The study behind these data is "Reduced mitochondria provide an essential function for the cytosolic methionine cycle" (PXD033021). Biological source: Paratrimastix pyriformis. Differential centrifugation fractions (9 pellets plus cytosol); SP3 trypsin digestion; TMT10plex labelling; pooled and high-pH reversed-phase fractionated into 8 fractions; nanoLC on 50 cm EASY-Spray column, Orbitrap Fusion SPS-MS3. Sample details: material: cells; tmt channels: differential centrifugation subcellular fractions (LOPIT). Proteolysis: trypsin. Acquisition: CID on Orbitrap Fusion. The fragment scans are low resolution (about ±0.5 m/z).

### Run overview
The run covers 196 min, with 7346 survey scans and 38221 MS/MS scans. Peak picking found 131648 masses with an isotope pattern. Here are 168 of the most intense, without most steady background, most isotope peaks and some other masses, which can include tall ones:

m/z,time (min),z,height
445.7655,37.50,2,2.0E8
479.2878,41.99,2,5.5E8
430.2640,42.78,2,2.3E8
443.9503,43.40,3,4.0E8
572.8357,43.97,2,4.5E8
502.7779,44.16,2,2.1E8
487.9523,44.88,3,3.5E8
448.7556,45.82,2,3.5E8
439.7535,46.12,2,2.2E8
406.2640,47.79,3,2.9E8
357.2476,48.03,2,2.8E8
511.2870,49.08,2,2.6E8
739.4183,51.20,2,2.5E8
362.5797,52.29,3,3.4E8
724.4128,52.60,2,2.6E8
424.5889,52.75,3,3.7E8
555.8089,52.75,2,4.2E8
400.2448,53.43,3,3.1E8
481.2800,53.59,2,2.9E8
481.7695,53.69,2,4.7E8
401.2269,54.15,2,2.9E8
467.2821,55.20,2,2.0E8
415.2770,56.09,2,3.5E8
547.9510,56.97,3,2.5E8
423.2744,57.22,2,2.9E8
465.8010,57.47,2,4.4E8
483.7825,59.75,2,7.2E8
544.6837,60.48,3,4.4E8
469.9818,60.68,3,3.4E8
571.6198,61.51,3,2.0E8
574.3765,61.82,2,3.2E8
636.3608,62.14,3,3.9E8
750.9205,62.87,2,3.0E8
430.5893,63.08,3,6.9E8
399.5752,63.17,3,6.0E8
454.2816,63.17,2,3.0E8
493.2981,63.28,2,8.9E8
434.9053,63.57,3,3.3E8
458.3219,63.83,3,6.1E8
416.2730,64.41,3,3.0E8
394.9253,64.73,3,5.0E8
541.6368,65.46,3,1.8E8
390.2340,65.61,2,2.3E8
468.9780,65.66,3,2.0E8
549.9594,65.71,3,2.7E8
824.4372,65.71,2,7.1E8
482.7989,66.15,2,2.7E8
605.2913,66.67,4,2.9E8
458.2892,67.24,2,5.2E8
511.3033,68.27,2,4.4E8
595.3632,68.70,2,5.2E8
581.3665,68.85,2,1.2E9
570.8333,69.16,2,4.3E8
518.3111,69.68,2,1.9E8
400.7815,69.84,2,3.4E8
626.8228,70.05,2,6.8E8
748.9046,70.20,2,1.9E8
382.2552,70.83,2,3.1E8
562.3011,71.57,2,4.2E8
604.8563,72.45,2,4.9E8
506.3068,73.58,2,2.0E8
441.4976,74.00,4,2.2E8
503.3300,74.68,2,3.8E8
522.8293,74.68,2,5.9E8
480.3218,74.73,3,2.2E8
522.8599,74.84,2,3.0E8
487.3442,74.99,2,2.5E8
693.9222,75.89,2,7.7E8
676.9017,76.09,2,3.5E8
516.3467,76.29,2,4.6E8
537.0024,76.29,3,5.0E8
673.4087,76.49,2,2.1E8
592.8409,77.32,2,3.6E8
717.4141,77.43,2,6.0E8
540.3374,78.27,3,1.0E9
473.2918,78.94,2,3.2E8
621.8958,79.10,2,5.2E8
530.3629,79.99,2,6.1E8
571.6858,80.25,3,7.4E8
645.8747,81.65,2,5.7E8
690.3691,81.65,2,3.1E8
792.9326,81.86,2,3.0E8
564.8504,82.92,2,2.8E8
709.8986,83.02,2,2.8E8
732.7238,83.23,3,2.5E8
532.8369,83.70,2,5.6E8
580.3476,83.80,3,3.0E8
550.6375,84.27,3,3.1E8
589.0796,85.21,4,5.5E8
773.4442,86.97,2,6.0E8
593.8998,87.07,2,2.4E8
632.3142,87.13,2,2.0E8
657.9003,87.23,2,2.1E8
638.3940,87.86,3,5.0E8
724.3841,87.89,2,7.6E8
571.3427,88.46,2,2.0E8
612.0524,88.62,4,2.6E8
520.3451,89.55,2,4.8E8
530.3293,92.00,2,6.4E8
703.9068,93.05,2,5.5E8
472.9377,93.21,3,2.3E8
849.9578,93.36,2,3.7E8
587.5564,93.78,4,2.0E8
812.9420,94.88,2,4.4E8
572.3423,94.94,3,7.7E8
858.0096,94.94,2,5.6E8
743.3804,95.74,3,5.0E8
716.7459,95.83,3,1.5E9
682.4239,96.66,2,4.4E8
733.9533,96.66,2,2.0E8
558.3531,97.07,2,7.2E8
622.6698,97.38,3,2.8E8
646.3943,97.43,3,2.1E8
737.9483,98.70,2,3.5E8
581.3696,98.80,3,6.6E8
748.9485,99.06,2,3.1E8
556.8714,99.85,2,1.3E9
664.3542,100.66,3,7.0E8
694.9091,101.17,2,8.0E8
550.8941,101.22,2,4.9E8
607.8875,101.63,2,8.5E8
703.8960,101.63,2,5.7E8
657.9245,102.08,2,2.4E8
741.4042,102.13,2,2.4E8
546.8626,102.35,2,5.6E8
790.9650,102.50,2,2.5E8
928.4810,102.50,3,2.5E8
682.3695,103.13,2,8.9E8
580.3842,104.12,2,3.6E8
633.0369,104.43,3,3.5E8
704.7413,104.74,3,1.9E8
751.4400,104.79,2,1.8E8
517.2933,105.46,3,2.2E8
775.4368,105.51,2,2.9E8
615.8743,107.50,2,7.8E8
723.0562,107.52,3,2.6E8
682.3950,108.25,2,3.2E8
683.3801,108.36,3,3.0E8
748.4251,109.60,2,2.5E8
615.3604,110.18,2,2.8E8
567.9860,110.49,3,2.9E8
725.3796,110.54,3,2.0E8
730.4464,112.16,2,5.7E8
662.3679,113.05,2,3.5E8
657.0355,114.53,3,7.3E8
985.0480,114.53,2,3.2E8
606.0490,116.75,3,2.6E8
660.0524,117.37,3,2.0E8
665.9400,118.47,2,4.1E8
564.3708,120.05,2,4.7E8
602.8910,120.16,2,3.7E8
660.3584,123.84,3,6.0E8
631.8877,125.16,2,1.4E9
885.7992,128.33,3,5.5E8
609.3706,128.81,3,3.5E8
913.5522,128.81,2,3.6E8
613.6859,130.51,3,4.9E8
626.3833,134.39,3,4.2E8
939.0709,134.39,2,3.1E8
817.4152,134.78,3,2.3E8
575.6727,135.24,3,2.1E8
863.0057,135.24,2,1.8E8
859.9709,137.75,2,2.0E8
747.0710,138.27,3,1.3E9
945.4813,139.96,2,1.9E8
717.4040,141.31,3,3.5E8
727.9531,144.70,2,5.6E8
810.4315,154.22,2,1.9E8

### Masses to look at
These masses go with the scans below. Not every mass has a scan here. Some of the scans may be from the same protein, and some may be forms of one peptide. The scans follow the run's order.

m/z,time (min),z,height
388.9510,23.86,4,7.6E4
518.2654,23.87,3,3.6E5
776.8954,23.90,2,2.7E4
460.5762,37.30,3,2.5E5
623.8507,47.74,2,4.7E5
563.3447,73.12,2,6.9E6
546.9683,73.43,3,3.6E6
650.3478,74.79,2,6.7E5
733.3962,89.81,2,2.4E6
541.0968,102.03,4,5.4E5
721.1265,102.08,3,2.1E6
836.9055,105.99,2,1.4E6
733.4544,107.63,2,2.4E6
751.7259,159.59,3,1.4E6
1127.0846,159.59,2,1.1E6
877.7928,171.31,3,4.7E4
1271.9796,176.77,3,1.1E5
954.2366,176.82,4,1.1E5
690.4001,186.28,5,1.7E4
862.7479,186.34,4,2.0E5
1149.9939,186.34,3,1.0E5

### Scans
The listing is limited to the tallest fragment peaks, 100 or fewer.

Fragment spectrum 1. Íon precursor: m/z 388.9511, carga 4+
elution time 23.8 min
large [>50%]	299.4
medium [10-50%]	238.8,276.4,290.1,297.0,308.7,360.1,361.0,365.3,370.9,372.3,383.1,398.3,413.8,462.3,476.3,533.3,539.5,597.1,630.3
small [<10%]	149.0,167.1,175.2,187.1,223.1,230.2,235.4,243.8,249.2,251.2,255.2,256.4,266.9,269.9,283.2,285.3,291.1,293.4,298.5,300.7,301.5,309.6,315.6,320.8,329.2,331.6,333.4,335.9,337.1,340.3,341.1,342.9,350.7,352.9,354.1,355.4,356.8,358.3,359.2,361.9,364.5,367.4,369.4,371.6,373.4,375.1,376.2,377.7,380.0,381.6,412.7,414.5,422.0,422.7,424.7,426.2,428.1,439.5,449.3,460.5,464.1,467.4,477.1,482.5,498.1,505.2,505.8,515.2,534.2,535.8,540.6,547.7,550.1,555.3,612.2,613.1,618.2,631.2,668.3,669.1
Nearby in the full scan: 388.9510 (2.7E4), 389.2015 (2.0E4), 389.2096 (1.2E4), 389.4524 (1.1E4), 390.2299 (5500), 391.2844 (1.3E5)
Match: (tmt)-HPHQPPPGDADR
Est. probability: 99%
Other candidates: n/a
Labelled peaks: {"175.2": "y(1)", "290.1": "y(2)", "476.3": "y(4)", "238.8": "y(4)++", "533.3": "y(5)", "630.3": "y(6)", "315.6": "y(6)++", "412.7": "y(8)++", "367.4": "b(1)", "365.3": "b(4)++", "413.8": "b(5)++", "462.3": "b(6)++", "308.7": "b(6)+++", "539.5": "b(8)++", "360.1": "b(8)+++", "597.1": "b(9)++", "398.3": "b(9)+++", "515.2": "y(5)-H2O", "477.1": "y(4) isotope", "534.2": "y(5) isotope", "631.2": "y(6) isotope"}

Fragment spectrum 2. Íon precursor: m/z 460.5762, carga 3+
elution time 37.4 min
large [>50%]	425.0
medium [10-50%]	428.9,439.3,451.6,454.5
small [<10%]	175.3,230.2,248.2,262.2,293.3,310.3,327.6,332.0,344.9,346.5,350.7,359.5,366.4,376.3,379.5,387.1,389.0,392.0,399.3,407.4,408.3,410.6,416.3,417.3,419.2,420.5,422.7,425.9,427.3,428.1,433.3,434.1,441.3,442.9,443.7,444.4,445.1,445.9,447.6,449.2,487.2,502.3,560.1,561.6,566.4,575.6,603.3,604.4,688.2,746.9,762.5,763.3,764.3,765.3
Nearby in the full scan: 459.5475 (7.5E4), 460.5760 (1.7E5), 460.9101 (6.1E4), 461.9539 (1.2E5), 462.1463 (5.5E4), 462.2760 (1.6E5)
Match: none found

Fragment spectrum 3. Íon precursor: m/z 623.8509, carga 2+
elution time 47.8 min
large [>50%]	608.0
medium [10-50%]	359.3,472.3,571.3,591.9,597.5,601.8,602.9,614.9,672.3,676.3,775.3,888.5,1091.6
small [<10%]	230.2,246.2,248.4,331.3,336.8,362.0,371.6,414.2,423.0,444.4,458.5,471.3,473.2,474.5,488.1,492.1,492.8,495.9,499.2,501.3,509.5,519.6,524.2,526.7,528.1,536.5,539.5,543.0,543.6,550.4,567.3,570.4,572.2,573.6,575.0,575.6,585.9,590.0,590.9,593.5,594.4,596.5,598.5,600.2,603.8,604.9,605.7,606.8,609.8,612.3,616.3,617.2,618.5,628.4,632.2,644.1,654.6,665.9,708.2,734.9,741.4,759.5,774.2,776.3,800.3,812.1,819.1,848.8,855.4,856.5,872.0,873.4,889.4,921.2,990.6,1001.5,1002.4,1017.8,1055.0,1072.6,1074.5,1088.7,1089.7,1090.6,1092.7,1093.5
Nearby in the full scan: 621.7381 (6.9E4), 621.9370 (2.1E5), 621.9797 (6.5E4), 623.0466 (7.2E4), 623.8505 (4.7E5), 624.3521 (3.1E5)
Match: (tmt)-ELVTSNQAR
Est. probability: 99%
Other candidates: n/a
Labelled peaks: {"488.1": "y(4)", "676.3": "y(6)", "775.3": "y(7)", "888.5": "y(8)", "359.3": "b(1)", "472.3": "b(2)", "571.3": "b(3)", "672.3": "b(4)", "759.5": "b(5)", "873.4": "b(6)", "1001.5": "b(7)", "1072.6": "b(8)", "471.3": "y(4)-NH3", "741.4": "b(5)-H2O", "856.5": "b(6)-NH3", "331.3": "a(1)", "444.4": "a(2)", "614.9": "precursor-H2O++", "473.2": "b(2) isotope", "572.2": "b(3) isotope", "776.3": "y(7) isotope", "889.4": "y(8) isotope", "1002.4": "b(7) isotope"}

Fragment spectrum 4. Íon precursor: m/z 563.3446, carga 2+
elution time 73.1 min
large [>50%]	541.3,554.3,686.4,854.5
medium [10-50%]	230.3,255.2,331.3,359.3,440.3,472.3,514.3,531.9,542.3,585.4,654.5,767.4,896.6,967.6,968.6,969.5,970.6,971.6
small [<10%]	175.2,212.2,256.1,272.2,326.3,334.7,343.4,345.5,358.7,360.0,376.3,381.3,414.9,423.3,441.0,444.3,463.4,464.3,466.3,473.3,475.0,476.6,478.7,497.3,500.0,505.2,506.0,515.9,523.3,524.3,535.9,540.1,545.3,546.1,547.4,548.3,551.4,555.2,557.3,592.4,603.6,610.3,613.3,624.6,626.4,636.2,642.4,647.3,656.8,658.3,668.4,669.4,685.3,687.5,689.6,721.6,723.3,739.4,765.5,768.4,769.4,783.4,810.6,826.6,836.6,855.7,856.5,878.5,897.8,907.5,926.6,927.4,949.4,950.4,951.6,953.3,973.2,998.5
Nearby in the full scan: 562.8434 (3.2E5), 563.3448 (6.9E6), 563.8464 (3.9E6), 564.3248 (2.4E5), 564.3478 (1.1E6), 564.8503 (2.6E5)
Match: (tmt)-ELLTPAPR
Est. probability: 99%
Other candidates: n/a
Labelled peaks: {"175.2": "y(1)", "272.2": "y(2)", "440.3": "y(4)", "541.3": "y(5)", "654.5": "y(6)", "767.4": "y(7)", "359.3": "b(1)", "472.3": "b(2)", "585.4": "b(3)", "686.4": "b(4)", "854.5": "b(6)", "951.6": "b(7)", "423.3": "y(4)-NH3", "523.3": "y(5)-H2O", "668.4": "b(4)-H2O", "765.5": "b(5)-H2O", "836.6": "b(6)-H2O", "331.3": "a(1)", "444.3": "a(2)", "557.3": "a(3)", "554.3": "precursor-H2O++", "473.3": "b(2) isotope", "542.3": "y(5) isotope", "669.4": "b(4)-H2O isotope", "687.5": "b(4) isotope", "768.4": "y(7) isotope", "855.7": "b(6) isotope"}

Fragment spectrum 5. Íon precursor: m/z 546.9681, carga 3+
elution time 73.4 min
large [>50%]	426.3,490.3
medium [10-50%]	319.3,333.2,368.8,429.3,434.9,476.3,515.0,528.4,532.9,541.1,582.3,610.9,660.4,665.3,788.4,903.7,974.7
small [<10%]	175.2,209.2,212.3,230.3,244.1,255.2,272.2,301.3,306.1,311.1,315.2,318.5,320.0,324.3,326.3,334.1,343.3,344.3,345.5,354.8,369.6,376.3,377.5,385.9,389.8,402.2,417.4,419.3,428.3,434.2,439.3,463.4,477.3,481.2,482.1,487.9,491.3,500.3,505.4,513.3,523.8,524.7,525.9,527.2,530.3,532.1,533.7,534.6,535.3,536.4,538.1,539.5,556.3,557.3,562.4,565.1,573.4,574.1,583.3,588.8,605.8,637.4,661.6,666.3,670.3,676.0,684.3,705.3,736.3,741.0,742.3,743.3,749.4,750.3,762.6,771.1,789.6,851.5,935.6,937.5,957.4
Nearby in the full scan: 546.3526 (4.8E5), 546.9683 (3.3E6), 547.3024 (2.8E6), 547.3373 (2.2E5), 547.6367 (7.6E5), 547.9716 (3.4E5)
Match: (tmt)-AQVHADQLAGFPR
Est. probability: 99%
Other candidates: n/a
Labelled peaks: {"175.2": "y(1)", "272.2": "y(2)", "419.3": "y(3)", "476.3": "y(4)", "660.4": "y(6)", "788.4": "y(7)", "903.7": "y(8)", "974.7": "y(9)", "487.9": "y(9)++", "556.3": "y(10)++", "301.3": "b(1)", "429.3": "b(2)", "528.4": "b(3)", "665.3": "b(4)", "333.2": "b(4)++", "368.8": "b(5)++", "851.5": "b(6)", "426.3": "b(6)++", "490.3": "b(7)++", "582.3": "b(9)++", "610.9": "b(10)++", "255.2": "y(2)-NH3", "530.3": "y(5)-NH3", "538.1": "b(8)-H2O++", "500.3": "a(3)", "541.1": "precursor-H2O+++", "477.3": "y(4) isotope", "661.6": "y(6) isotope", "666.3": "b(4) isotope", "789.6": "y(7) isotope"}

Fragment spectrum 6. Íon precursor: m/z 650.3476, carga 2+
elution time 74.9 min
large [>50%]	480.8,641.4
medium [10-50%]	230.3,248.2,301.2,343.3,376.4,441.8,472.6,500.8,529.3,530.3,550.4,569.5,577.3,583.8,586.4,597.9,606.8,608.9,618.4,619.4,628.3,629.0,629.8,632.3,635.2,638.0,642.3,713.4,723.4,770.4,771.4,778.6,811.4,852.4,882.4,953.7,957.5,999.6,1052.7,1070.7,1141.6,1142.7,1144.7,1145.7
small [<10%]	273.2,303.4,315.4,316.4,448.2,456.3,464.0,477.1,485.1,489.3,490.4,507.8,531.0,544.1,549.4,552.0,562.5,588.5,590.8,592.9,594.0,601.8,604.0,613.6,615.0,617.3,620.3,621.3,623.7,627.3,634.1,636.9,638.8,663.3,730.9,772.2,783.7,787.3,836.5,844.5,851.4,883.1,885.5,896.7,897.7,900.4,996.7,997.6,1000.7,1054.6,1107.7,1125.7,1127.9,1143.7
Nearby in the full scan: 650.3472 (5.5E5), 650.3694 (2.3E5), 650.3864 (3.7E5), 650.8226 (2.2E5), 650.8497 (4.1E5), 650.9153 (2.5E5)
Match: (tmt)-AFEAYAATAR
Est. probability: 95%
Other candidates: n/a
Labelled peaks: {"489.3": "y(5)", "723.4": "y(7)", "852.4": "y(8)", "999.6": "y(9)", "301.2": "b(1)", "448.2": "b(2)", "577.3": "b(3)", "811.4": "b(5)", "882.4": "b(6)", "1054.6": "b(8)", "1125.7": "b(9)", "1107.7": "b(9)-H2O", "273.2": "a(1)", "549.4": "a(3)", "641.4": "precursor-H2O++", "1000.7": "y(9) isotope"}

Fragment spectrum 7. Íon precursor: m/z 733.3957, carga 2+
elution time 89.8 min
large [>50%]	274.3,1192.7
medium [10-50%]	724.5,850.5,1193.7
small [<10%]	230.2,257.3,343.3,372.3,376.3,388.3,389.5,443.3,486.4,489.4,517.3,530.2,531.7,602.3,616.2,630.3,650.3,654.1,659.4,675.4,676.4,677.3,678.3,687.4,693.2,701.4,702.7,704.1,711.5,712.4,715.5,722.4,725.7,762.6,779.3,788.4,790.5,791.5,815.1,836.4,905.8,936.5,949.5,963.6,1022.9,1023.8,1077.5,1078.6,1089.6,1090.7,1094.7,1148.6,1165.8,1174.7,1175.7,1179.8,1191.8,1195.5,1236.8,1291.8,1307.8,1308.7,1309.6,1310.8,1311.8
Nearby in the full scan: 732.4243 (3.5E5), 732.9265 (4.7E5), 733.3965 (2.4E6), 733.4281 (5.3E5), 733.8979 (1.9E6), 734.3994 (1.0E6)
Match: (tmt)-GTELGYLNDVR
Est. probability: 99%
Other candidates: n/a
Labelled peaks: {"274.3": "y(2)", "836.4": "y(7)", "949.5": "y(8)", "517.3": "b(3)", "630.3": "b(4)", "687.4": "b(5)", "850.5": "b(6)", "963.6": "b(7)", "1077.5": "b(8)", "1192.7": "b(9)", "1291.8": "b(10)", "257.3": "y(2)-NH3", "372.3": "y(3)-NH3", "1175.7": "b(9)-NH3", "724.5": "precursor-H2O++", "1193.7": "b(9) isotope"}

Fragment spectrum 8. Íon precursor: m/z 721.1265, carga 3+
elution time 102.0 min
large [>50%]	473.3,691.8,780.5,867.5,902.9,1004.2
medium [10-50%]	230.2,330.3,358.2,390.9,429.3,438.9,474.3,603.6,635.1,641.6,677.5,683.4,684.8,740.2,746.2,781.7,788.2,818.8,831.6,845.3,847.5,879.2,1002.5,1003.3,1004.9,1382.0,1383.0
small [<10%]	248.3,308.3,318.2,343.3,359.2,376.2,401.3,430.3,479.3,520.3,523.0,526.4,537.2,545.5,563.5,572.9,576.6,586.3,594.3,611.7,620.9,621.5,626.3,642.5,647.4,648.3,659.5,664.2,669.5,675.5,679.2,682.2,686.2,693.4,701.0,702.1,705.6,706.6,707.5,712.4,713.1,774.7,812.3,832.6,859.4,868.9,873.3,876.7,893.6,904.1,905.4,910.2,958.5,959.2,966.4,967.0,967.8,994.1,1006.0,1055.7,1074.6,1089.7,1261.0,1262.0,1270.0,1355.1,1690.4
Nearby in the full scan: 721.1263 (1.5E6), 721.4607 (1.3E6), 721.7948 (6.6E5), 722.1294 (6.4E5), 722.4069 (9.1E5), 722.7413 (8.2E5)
Match: (tmt)-QAPPPRPVPVLPPIPK(tmt)
Est. probability: 99%
Other candidates: n/a
Labelled peaks: {"376.2": "y(1)", "473.3": "y(2)", "683.4": "y(4)", "780.5": "y(5)", "390.9": "y(5)++", "1089.7": "y(8)", "545.5": "y(8)++", "818.8": "y(13)++", "867.5": "y(14)++", "902.9": "y(15)++", "358.2": "b(1)", "429.3": "b(2)", "526.4": "b(3)", "438.9": "b(6)++", "635.1": "b(10)++", "691.8": "b(11)++", "740.2": "b(12)++", "788.2": "b(13)++", "845.3": "b(14)++", "330.3": "a(1)", "401.3": "a(2)", "537.2": "b(8)++ or y(8)-NH3++", "430.3": "b(2) isotope", "474.3": "y(2) isotope"}

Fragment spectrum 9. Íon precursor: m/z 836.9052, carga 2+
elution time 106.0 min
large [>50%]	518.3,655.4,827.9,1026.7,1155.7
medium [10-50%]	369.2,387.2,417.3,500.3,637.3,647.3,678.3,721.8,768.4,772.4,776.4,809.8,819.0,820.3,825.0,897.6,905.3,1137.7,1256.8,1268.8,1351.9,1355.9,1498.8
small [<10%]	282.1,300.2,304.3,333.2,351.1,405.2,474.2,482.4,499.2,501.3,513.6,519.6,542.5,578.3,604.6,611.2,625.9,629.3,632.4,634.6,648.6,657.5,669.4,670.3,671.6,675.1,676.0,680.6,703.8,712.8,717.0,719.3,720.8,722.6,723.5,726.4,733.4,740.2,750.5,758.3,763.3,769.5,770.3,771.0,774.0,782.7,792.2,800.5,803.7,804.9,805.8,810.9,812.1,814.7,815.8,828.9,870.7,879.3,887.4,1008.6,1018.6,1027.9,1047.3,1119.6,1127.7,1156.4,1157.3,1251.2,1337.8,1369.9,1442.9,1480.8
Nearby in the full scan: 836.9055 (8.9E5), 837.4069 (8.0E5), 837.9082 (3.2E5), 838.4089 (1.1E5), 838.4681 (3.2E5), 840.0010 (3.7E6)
Match: (ac)-STSSLEEELHTIER
Est. probability: 99%
Other candidates: n/a
Labelled peaks: {"304.3": "y(2)", "417.3": "y(3)", "655.4": "y(5)", "768.4": "y(6)", "897.6": "y(7)", "1026.7": "y(8)", "1155.7": "y(9)", "1268.8": "y(10)", "1355.9": "y(11)", "678.3": "y(11)++", "1442.9": "y(12)", "721.8": "y(12)++", "772.4": "y(13)++", "405.2": "b(4)", "647.3": "b(6)", "776.4": "b(7)", "905.3": "b(8)", "1018.6": "b(9)", "1256.8": "b(11)", "1369.9": "b(12)", "1498.8": "b(13)", "637.3": "y(5)-H2O", "750.5": "y(6)-H2O", "1008.6": "y(8)-H2O", "1337.8": "y(11)-H2O", "300.2": "b(3)-H2O", "387.2": "b(4)-H2O", "500.3": "b(5)-H2O", "629.3": "b(6)-H2O", "758.3": "b(7)-H2O", "887.4": "b(8)-H2O", "1351.9": "b(12)-H2O", "1480.8": "b(13)-H2O", "518.3": "y(4) or b(5)", "1137.7": "b(10)-H2O or y(9)-H2O", "827.9": "precursor-H2O++", "769.5": "y(6) isotope"}

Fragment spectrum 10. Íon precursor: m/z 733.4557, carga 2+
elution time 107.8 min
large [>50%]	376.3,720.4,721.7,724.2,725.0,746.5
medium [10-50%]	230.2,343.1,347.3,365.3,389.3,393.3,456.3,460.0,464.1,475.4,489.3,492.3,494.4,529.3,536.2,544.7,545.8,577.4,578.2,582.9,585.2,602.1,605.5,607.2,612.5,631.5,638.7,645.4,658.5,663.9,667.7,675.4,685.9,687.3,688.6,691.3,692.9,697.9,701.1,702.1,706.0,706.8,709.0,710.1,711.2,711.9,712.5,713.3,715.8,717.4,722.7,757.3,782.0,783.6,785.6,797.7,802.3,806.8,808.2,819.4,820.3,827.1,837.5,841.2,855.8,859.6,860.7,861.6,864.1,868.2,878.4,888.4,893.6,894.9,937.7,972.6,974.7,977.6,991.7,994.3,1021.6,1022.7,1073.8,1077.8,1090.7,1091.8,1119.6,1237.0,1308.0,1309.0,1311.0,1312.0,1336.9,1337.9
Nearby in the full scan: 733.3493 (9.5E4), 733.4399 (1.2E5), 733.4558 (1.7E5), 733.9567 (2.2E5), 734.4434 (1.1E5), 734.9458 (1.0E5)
Match: (tmt)-YVIDTGLVK(tmt)
Est. probability: 99%
Other candidates: n/a
Labelled peaks: {"376.3": "y(1)", "475.4": "y(2)", "645.4": "y(4)", "746.5": "y(5)", "861.6": "y(6)", "974.7": "y(7)", "1073.8": "y(8)", "393.3": "b(1)", "492.3": "b(2)", "605.5": "b(3)", "720.4": "b(4)", "991.7": "b(7)", "1090.7": "b(8)", "365.3": "a(1)", "577.4": "a(3)", "724.2": "precursor-H2O++", "1091.8": "b(8) isotope"}

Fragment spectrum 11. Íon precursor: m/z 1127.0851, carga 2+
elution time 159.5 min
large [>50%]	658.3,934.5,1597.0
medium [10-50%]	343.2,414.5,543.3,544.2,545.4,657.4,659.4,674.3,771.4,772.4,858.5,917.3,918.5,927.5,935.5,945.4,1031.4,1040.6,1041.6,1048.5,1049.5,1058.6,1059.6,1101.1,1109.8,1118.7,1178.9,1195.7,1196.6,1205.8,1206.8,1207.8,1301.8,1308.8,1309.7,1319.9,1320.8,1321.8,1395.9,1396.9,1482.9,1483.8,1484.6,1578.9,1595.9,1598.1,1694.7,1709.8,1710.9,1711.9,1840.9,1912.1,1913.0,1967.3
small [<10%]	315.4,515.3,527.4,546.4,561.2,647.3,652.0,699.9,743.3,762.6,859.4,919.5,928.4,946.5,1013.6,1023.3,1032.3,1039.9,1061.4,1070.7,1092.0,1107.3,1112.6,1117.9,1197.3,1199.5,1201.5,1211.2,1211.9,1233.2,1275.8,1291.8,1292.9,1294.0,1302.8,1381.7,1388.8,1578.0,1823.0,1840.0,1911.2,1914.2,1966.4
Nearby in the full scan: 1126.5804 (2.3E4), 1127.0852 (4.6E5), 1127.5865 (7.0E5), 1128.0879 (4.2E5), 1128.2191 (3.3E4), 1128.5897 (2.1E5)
Match: (tmt)-IAEDLSSLFNPYEQELR
Est. probability: 99%
Other candidates: n/a
Labelled peaks: {"545.4": "y(4)", "674.3": "y(5)", "934.5": "y(7)", "1048.5": "y(8)", "1195.7": "y(9)", "1308.8": "y(10)", "1395.9": "y(11)", "1482.9": "y(12)", "1595.9": "y(13)", "1840.0": "y(15)", "1911.2": "y(16)", "343.2": "b(1)", "414.5": "b(2)", "543.3": "b(3)", "658.3": "b(4)", "771.4": "b(5)", "858.5": "b(6)", "945.4": "b(7)", "1058.6": "b(8)", "1205.8": "b(9)", "1319.9": "b(10)", "527.4": "y(4)-H2O", "657.4": "y(5)-NH3", "1578.0": "y(13)-H2O", "1578.9": "y(13)-NH3", "1823.0": "y(15)-NH3", "927.5": "b(7)-H2O", "1040.6": "b(8)-H2O", "1301.8": "b(10)-H2O", "315.4": "a(1)", "515.3": "a(3)", "743.3": "a(5)", "1388.8": "a(11)", "544.2": "b(3) isotope", "546.4": "y(4) isotope", "659.4": "b(4) isotope", "772.4": "b(5) isotope", "859.4": "b(6) isotope", "928.4": "b(7)-H2O isotope", "935.5": "y(7) isotope", "946.5": "b(7) isotope", "1041.6": "b(8)-H2O isotope", "1049.5": "y(8) isotope", "1196.6": "y(9) isotope", "1206.8": "b(9) isotope", "1302.8": "b(10)-H2O isotope", "1309.7": "y(10) isotope"}

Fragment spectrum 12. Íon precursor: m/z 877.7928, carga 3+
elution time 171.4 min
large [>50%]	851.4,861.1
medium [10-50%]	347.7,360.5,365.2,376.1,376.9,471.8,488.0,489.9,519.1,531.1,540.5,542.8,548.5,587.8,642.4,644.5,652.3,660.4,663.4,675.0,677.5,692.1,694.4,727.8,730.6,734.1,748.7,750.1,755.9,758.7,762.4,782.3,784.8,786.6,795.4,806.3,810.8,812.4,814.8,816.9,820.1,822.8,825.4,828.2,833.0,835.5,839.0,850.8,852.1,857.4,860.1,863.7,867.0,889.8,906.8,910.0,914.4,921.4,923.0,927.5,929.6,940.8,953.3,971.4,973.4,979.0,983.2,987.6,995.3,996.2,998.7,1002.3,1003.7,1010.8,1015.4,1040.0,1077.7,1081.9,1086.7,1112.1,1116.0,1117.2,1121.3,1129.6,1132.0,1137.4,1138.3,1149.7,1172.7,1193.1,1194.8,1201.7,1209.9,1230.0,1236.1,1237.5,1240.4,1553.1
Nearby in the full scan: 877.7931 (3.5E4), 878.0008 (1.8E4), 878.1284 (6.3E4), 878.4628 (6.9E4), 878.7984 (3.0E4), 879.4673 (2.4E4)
Match: unknown

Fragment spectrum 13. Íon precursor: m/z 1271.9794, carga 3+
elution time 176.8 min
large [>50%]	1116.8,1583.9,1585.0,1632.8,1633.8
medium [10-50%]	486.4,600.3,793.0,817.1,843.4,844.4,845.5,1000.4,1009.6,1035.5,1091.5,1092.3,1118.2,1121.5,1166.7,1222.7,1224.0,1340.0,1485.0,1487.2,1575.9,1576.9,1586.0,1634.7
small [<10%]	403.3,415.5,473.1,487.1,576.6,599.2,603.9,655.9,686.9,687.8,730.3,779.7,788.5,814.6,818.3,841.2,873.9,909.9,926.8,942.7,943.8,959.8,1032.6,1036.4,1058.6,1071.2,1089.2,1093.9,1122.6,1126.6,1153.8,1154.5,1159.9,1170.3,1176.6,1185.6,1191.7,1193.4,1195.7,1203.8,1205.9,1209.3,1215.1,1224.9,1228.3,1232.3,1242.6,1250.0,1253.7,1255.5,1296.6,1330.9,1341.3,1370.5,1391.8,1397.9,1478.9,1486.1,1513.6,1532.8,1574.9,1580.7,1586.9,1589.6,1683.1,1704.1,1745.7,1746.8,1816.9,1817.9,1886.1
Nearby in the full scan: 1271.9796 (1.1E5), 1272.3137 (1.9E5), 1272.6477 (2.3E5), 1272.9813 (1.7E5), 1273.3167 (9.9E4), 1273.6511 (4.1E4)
Match: (tmt)-AC(cam)DGPIPGSTWLVPGFIAIGPSPATLSDSSETIDR
Est. probability: 90%
Other candidates: n/a
Labelled peaks: {"403.3": "y(3)", "1009.6": "y(9)", "1391.8": "y(13)", "1478.9": "y(14)", "1575.9": "y(15)", "788.5": "y(15)++", "1632.8": "y(16)", "817.1": "y(16)++", "1816.9": "y(18)", "730.3": "b(5)", "843.4": "b(6)", "1185.6": "b(10)", "1485.0": "b(12)", "1583.9": "b(13)", "1035.5": "b(18)++", "1091.5": "b(19)++", "486.4": "y(4)-H2O", "844.4": "b(6) isotope", "1486.1": "b(12) isotope", "1576.9": "y(15) isotope", "1585.0": "b(13) isotope", "1633.8": "y(16) isotope", "1817.9": "y(18) isotope"}

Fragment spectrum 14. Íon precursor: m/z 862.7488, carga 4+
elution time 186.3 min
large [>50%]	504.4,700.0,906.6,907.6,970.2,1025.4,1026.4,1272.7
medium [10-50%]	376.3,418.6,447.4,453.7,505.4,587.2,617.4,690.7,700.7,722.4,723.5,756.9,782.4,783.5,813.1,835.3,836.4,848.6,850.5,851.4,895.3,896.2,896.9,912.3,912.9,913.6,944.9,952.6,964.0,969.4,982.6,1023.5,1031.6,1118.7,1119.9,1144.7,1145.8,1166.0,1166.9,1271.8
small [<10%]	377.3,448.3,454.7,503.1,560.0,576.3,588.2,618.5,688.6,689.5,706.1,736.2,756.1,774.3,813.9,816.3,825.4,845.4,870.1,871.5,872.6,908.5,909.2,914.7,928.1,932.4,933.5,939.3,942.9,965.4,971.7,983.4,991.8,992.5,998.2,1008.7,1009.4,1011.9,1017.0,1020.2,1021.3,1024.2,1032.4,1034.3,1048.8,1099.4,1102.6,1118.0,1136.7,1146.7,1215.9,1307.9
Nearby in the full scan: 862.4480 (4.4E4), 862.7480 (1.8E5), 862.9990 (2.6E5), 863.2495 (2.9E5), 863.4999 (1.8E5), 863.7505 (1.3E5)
Match: (tmt)-VFVFIAPDPPAAQQLLLPEDLQQAIGAK(tmt)
Est. probability: 99%
Other candidates: n/a
Labelled peaks: {"376.3": "y(1)", "447.4": "y(2)", "504.4": "y(3)", "617.4": "y(4)", "688.6": "y(5)", "700.0": "y(11)++", "813.1": "y(13)++", "1166.0": "y(20)++", "1271.8": "y(22)++", "722.4": "b(4)", "906.6": "b(6)", "1118.7": "b(8)", "1215.9": "b(9)", "912.9": "b(15)++", "969.4": "b(16)++", "1025.4": "b(17)++", "377.3": "y(1) isotope", "448.3": "y(2) isotope", "505.4": "y(3) isotope", "618.5": "y(4) isotope", "723.5": "b(4) isotope", "907.6": "b(6) isotope"}

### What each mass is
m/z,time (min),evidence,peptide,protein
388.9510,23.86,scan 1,(tmt)-HPHQPPPGDADR,Uncharacterized protein (A0ABQ8US89)
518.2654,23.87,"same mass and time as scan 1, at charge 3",(tmt)-HPHQPPPGDADR,Uncharacterized protein (A0ABQ8US89)
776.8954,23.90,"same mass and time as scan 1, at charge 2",(tmt)-HPHQPPPGDADR,Uncharacterized protein (A0ABQ8US89)
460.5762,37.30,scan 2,unassigned,-
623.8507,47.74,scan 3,(tmt)-ELVTSNQAR,histidine kinase (A0ABQ8UMS0)
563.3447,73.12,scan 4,(tmt)-ELLTPAPR,histidine kinase (A0ABQ8UMS0)
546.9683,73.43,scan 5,(tmt)-AQVHADQLAGFPR,histidine kinase (A0ABQ8UMS0)
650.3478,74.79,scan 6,(tmt)-AFEAYAATAR,RNA helicase (A0ABQ8UQD0)
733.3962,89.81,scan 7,(tmt)-GTELGYLNDVR,Uncharacterized protein (A0ABQ8US89)
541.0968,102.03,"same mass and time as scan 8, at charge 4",(tmt)-QAPPPRPVPVLPPIPK(tmt),histidine kinase (A0ABQ8UMS0)
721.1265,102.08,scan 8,(tmt)-QAPPPRPVPVLPPIPK(tmt),histidine kinase (A0ABQ8UMS0)
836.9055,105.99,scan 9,(ac)-STSSLEEELHTIER,histidine kinase (A0ABQ8UMS0)
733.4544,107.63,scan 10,(tmt)-YVIDTGLVK(tmt),RNA helicase (A0ABQ8UQD0)
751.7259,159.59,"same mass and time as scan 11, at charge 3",(tmt)-IAEDLSSLFNPYEQELR,histidine kinase (A0ABQ8UMS0)
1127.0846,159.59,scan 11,(tmt)-IAEDLSSLFNPYEQELR,histidine kinase (A0ABQ8UMS0)
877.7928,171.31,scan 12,unassigned,-
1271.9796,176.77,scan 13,(tmt)-AC(cam)DGPIPGSTWLVPGFIAIGPSPATLSDSSETIDR,Uncharacterized protein (A0ABQ8US89)
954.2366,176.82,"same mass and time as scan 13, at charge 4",(tmt)-AC(cam)DGPIPGSTWLVPGFIAIGPSPATLSDSSETIDR,Uncharacterized protein (A0ABQ8US89)
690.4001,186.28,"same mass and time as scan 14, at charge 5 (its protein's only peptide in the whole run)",(tmt)-VFVFIAPDPPAAQQLLLPEDLQQAIGAK(tmt),Microtubule-associated protein 1A (A0ABQ8UN32) (rests on one peptide)
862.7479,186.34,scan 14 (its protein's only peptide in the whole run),(tmt)-VFVFIAPDPPAAQQLLLPEDLQQAIGAK(tmt),Microtubule-associated protein 1A (A0ABQ8UN32) (rests on one peptide)
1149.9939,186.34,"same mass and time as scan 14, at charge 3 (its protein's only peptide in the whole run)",(tmt)-VFVFIAPDPPAAQQLLLPEDLQQAIGAK(tmt),Microtubule-associated protein 1A (A0ABQ8UN32) (rests on one peptide)

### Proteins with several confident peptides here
- Scans 1, 7 and 13: 3 peptides of Uncharacterized protein (PAPYR_4331, A0ABQ8US89). These scans cover residues 23-57, 77-87 and 349-360 of its 405 residues.
- Scans 3, 4, 5, 8, 9 and 11: 6 peptides of histidine kinase (PAPYR_5602, A0ABQ8UMS0). These scans cover residues 2-15, 148-164, 193-205, 222-245 and 3757-3765 of its 5354 residues.
- Scans 6 and 10: 2 peptides of RNA helicase (PAPYR_2425, A0ABQ8UQD0). These scans cover residues 449-457 and 647-656 of its 922 residues.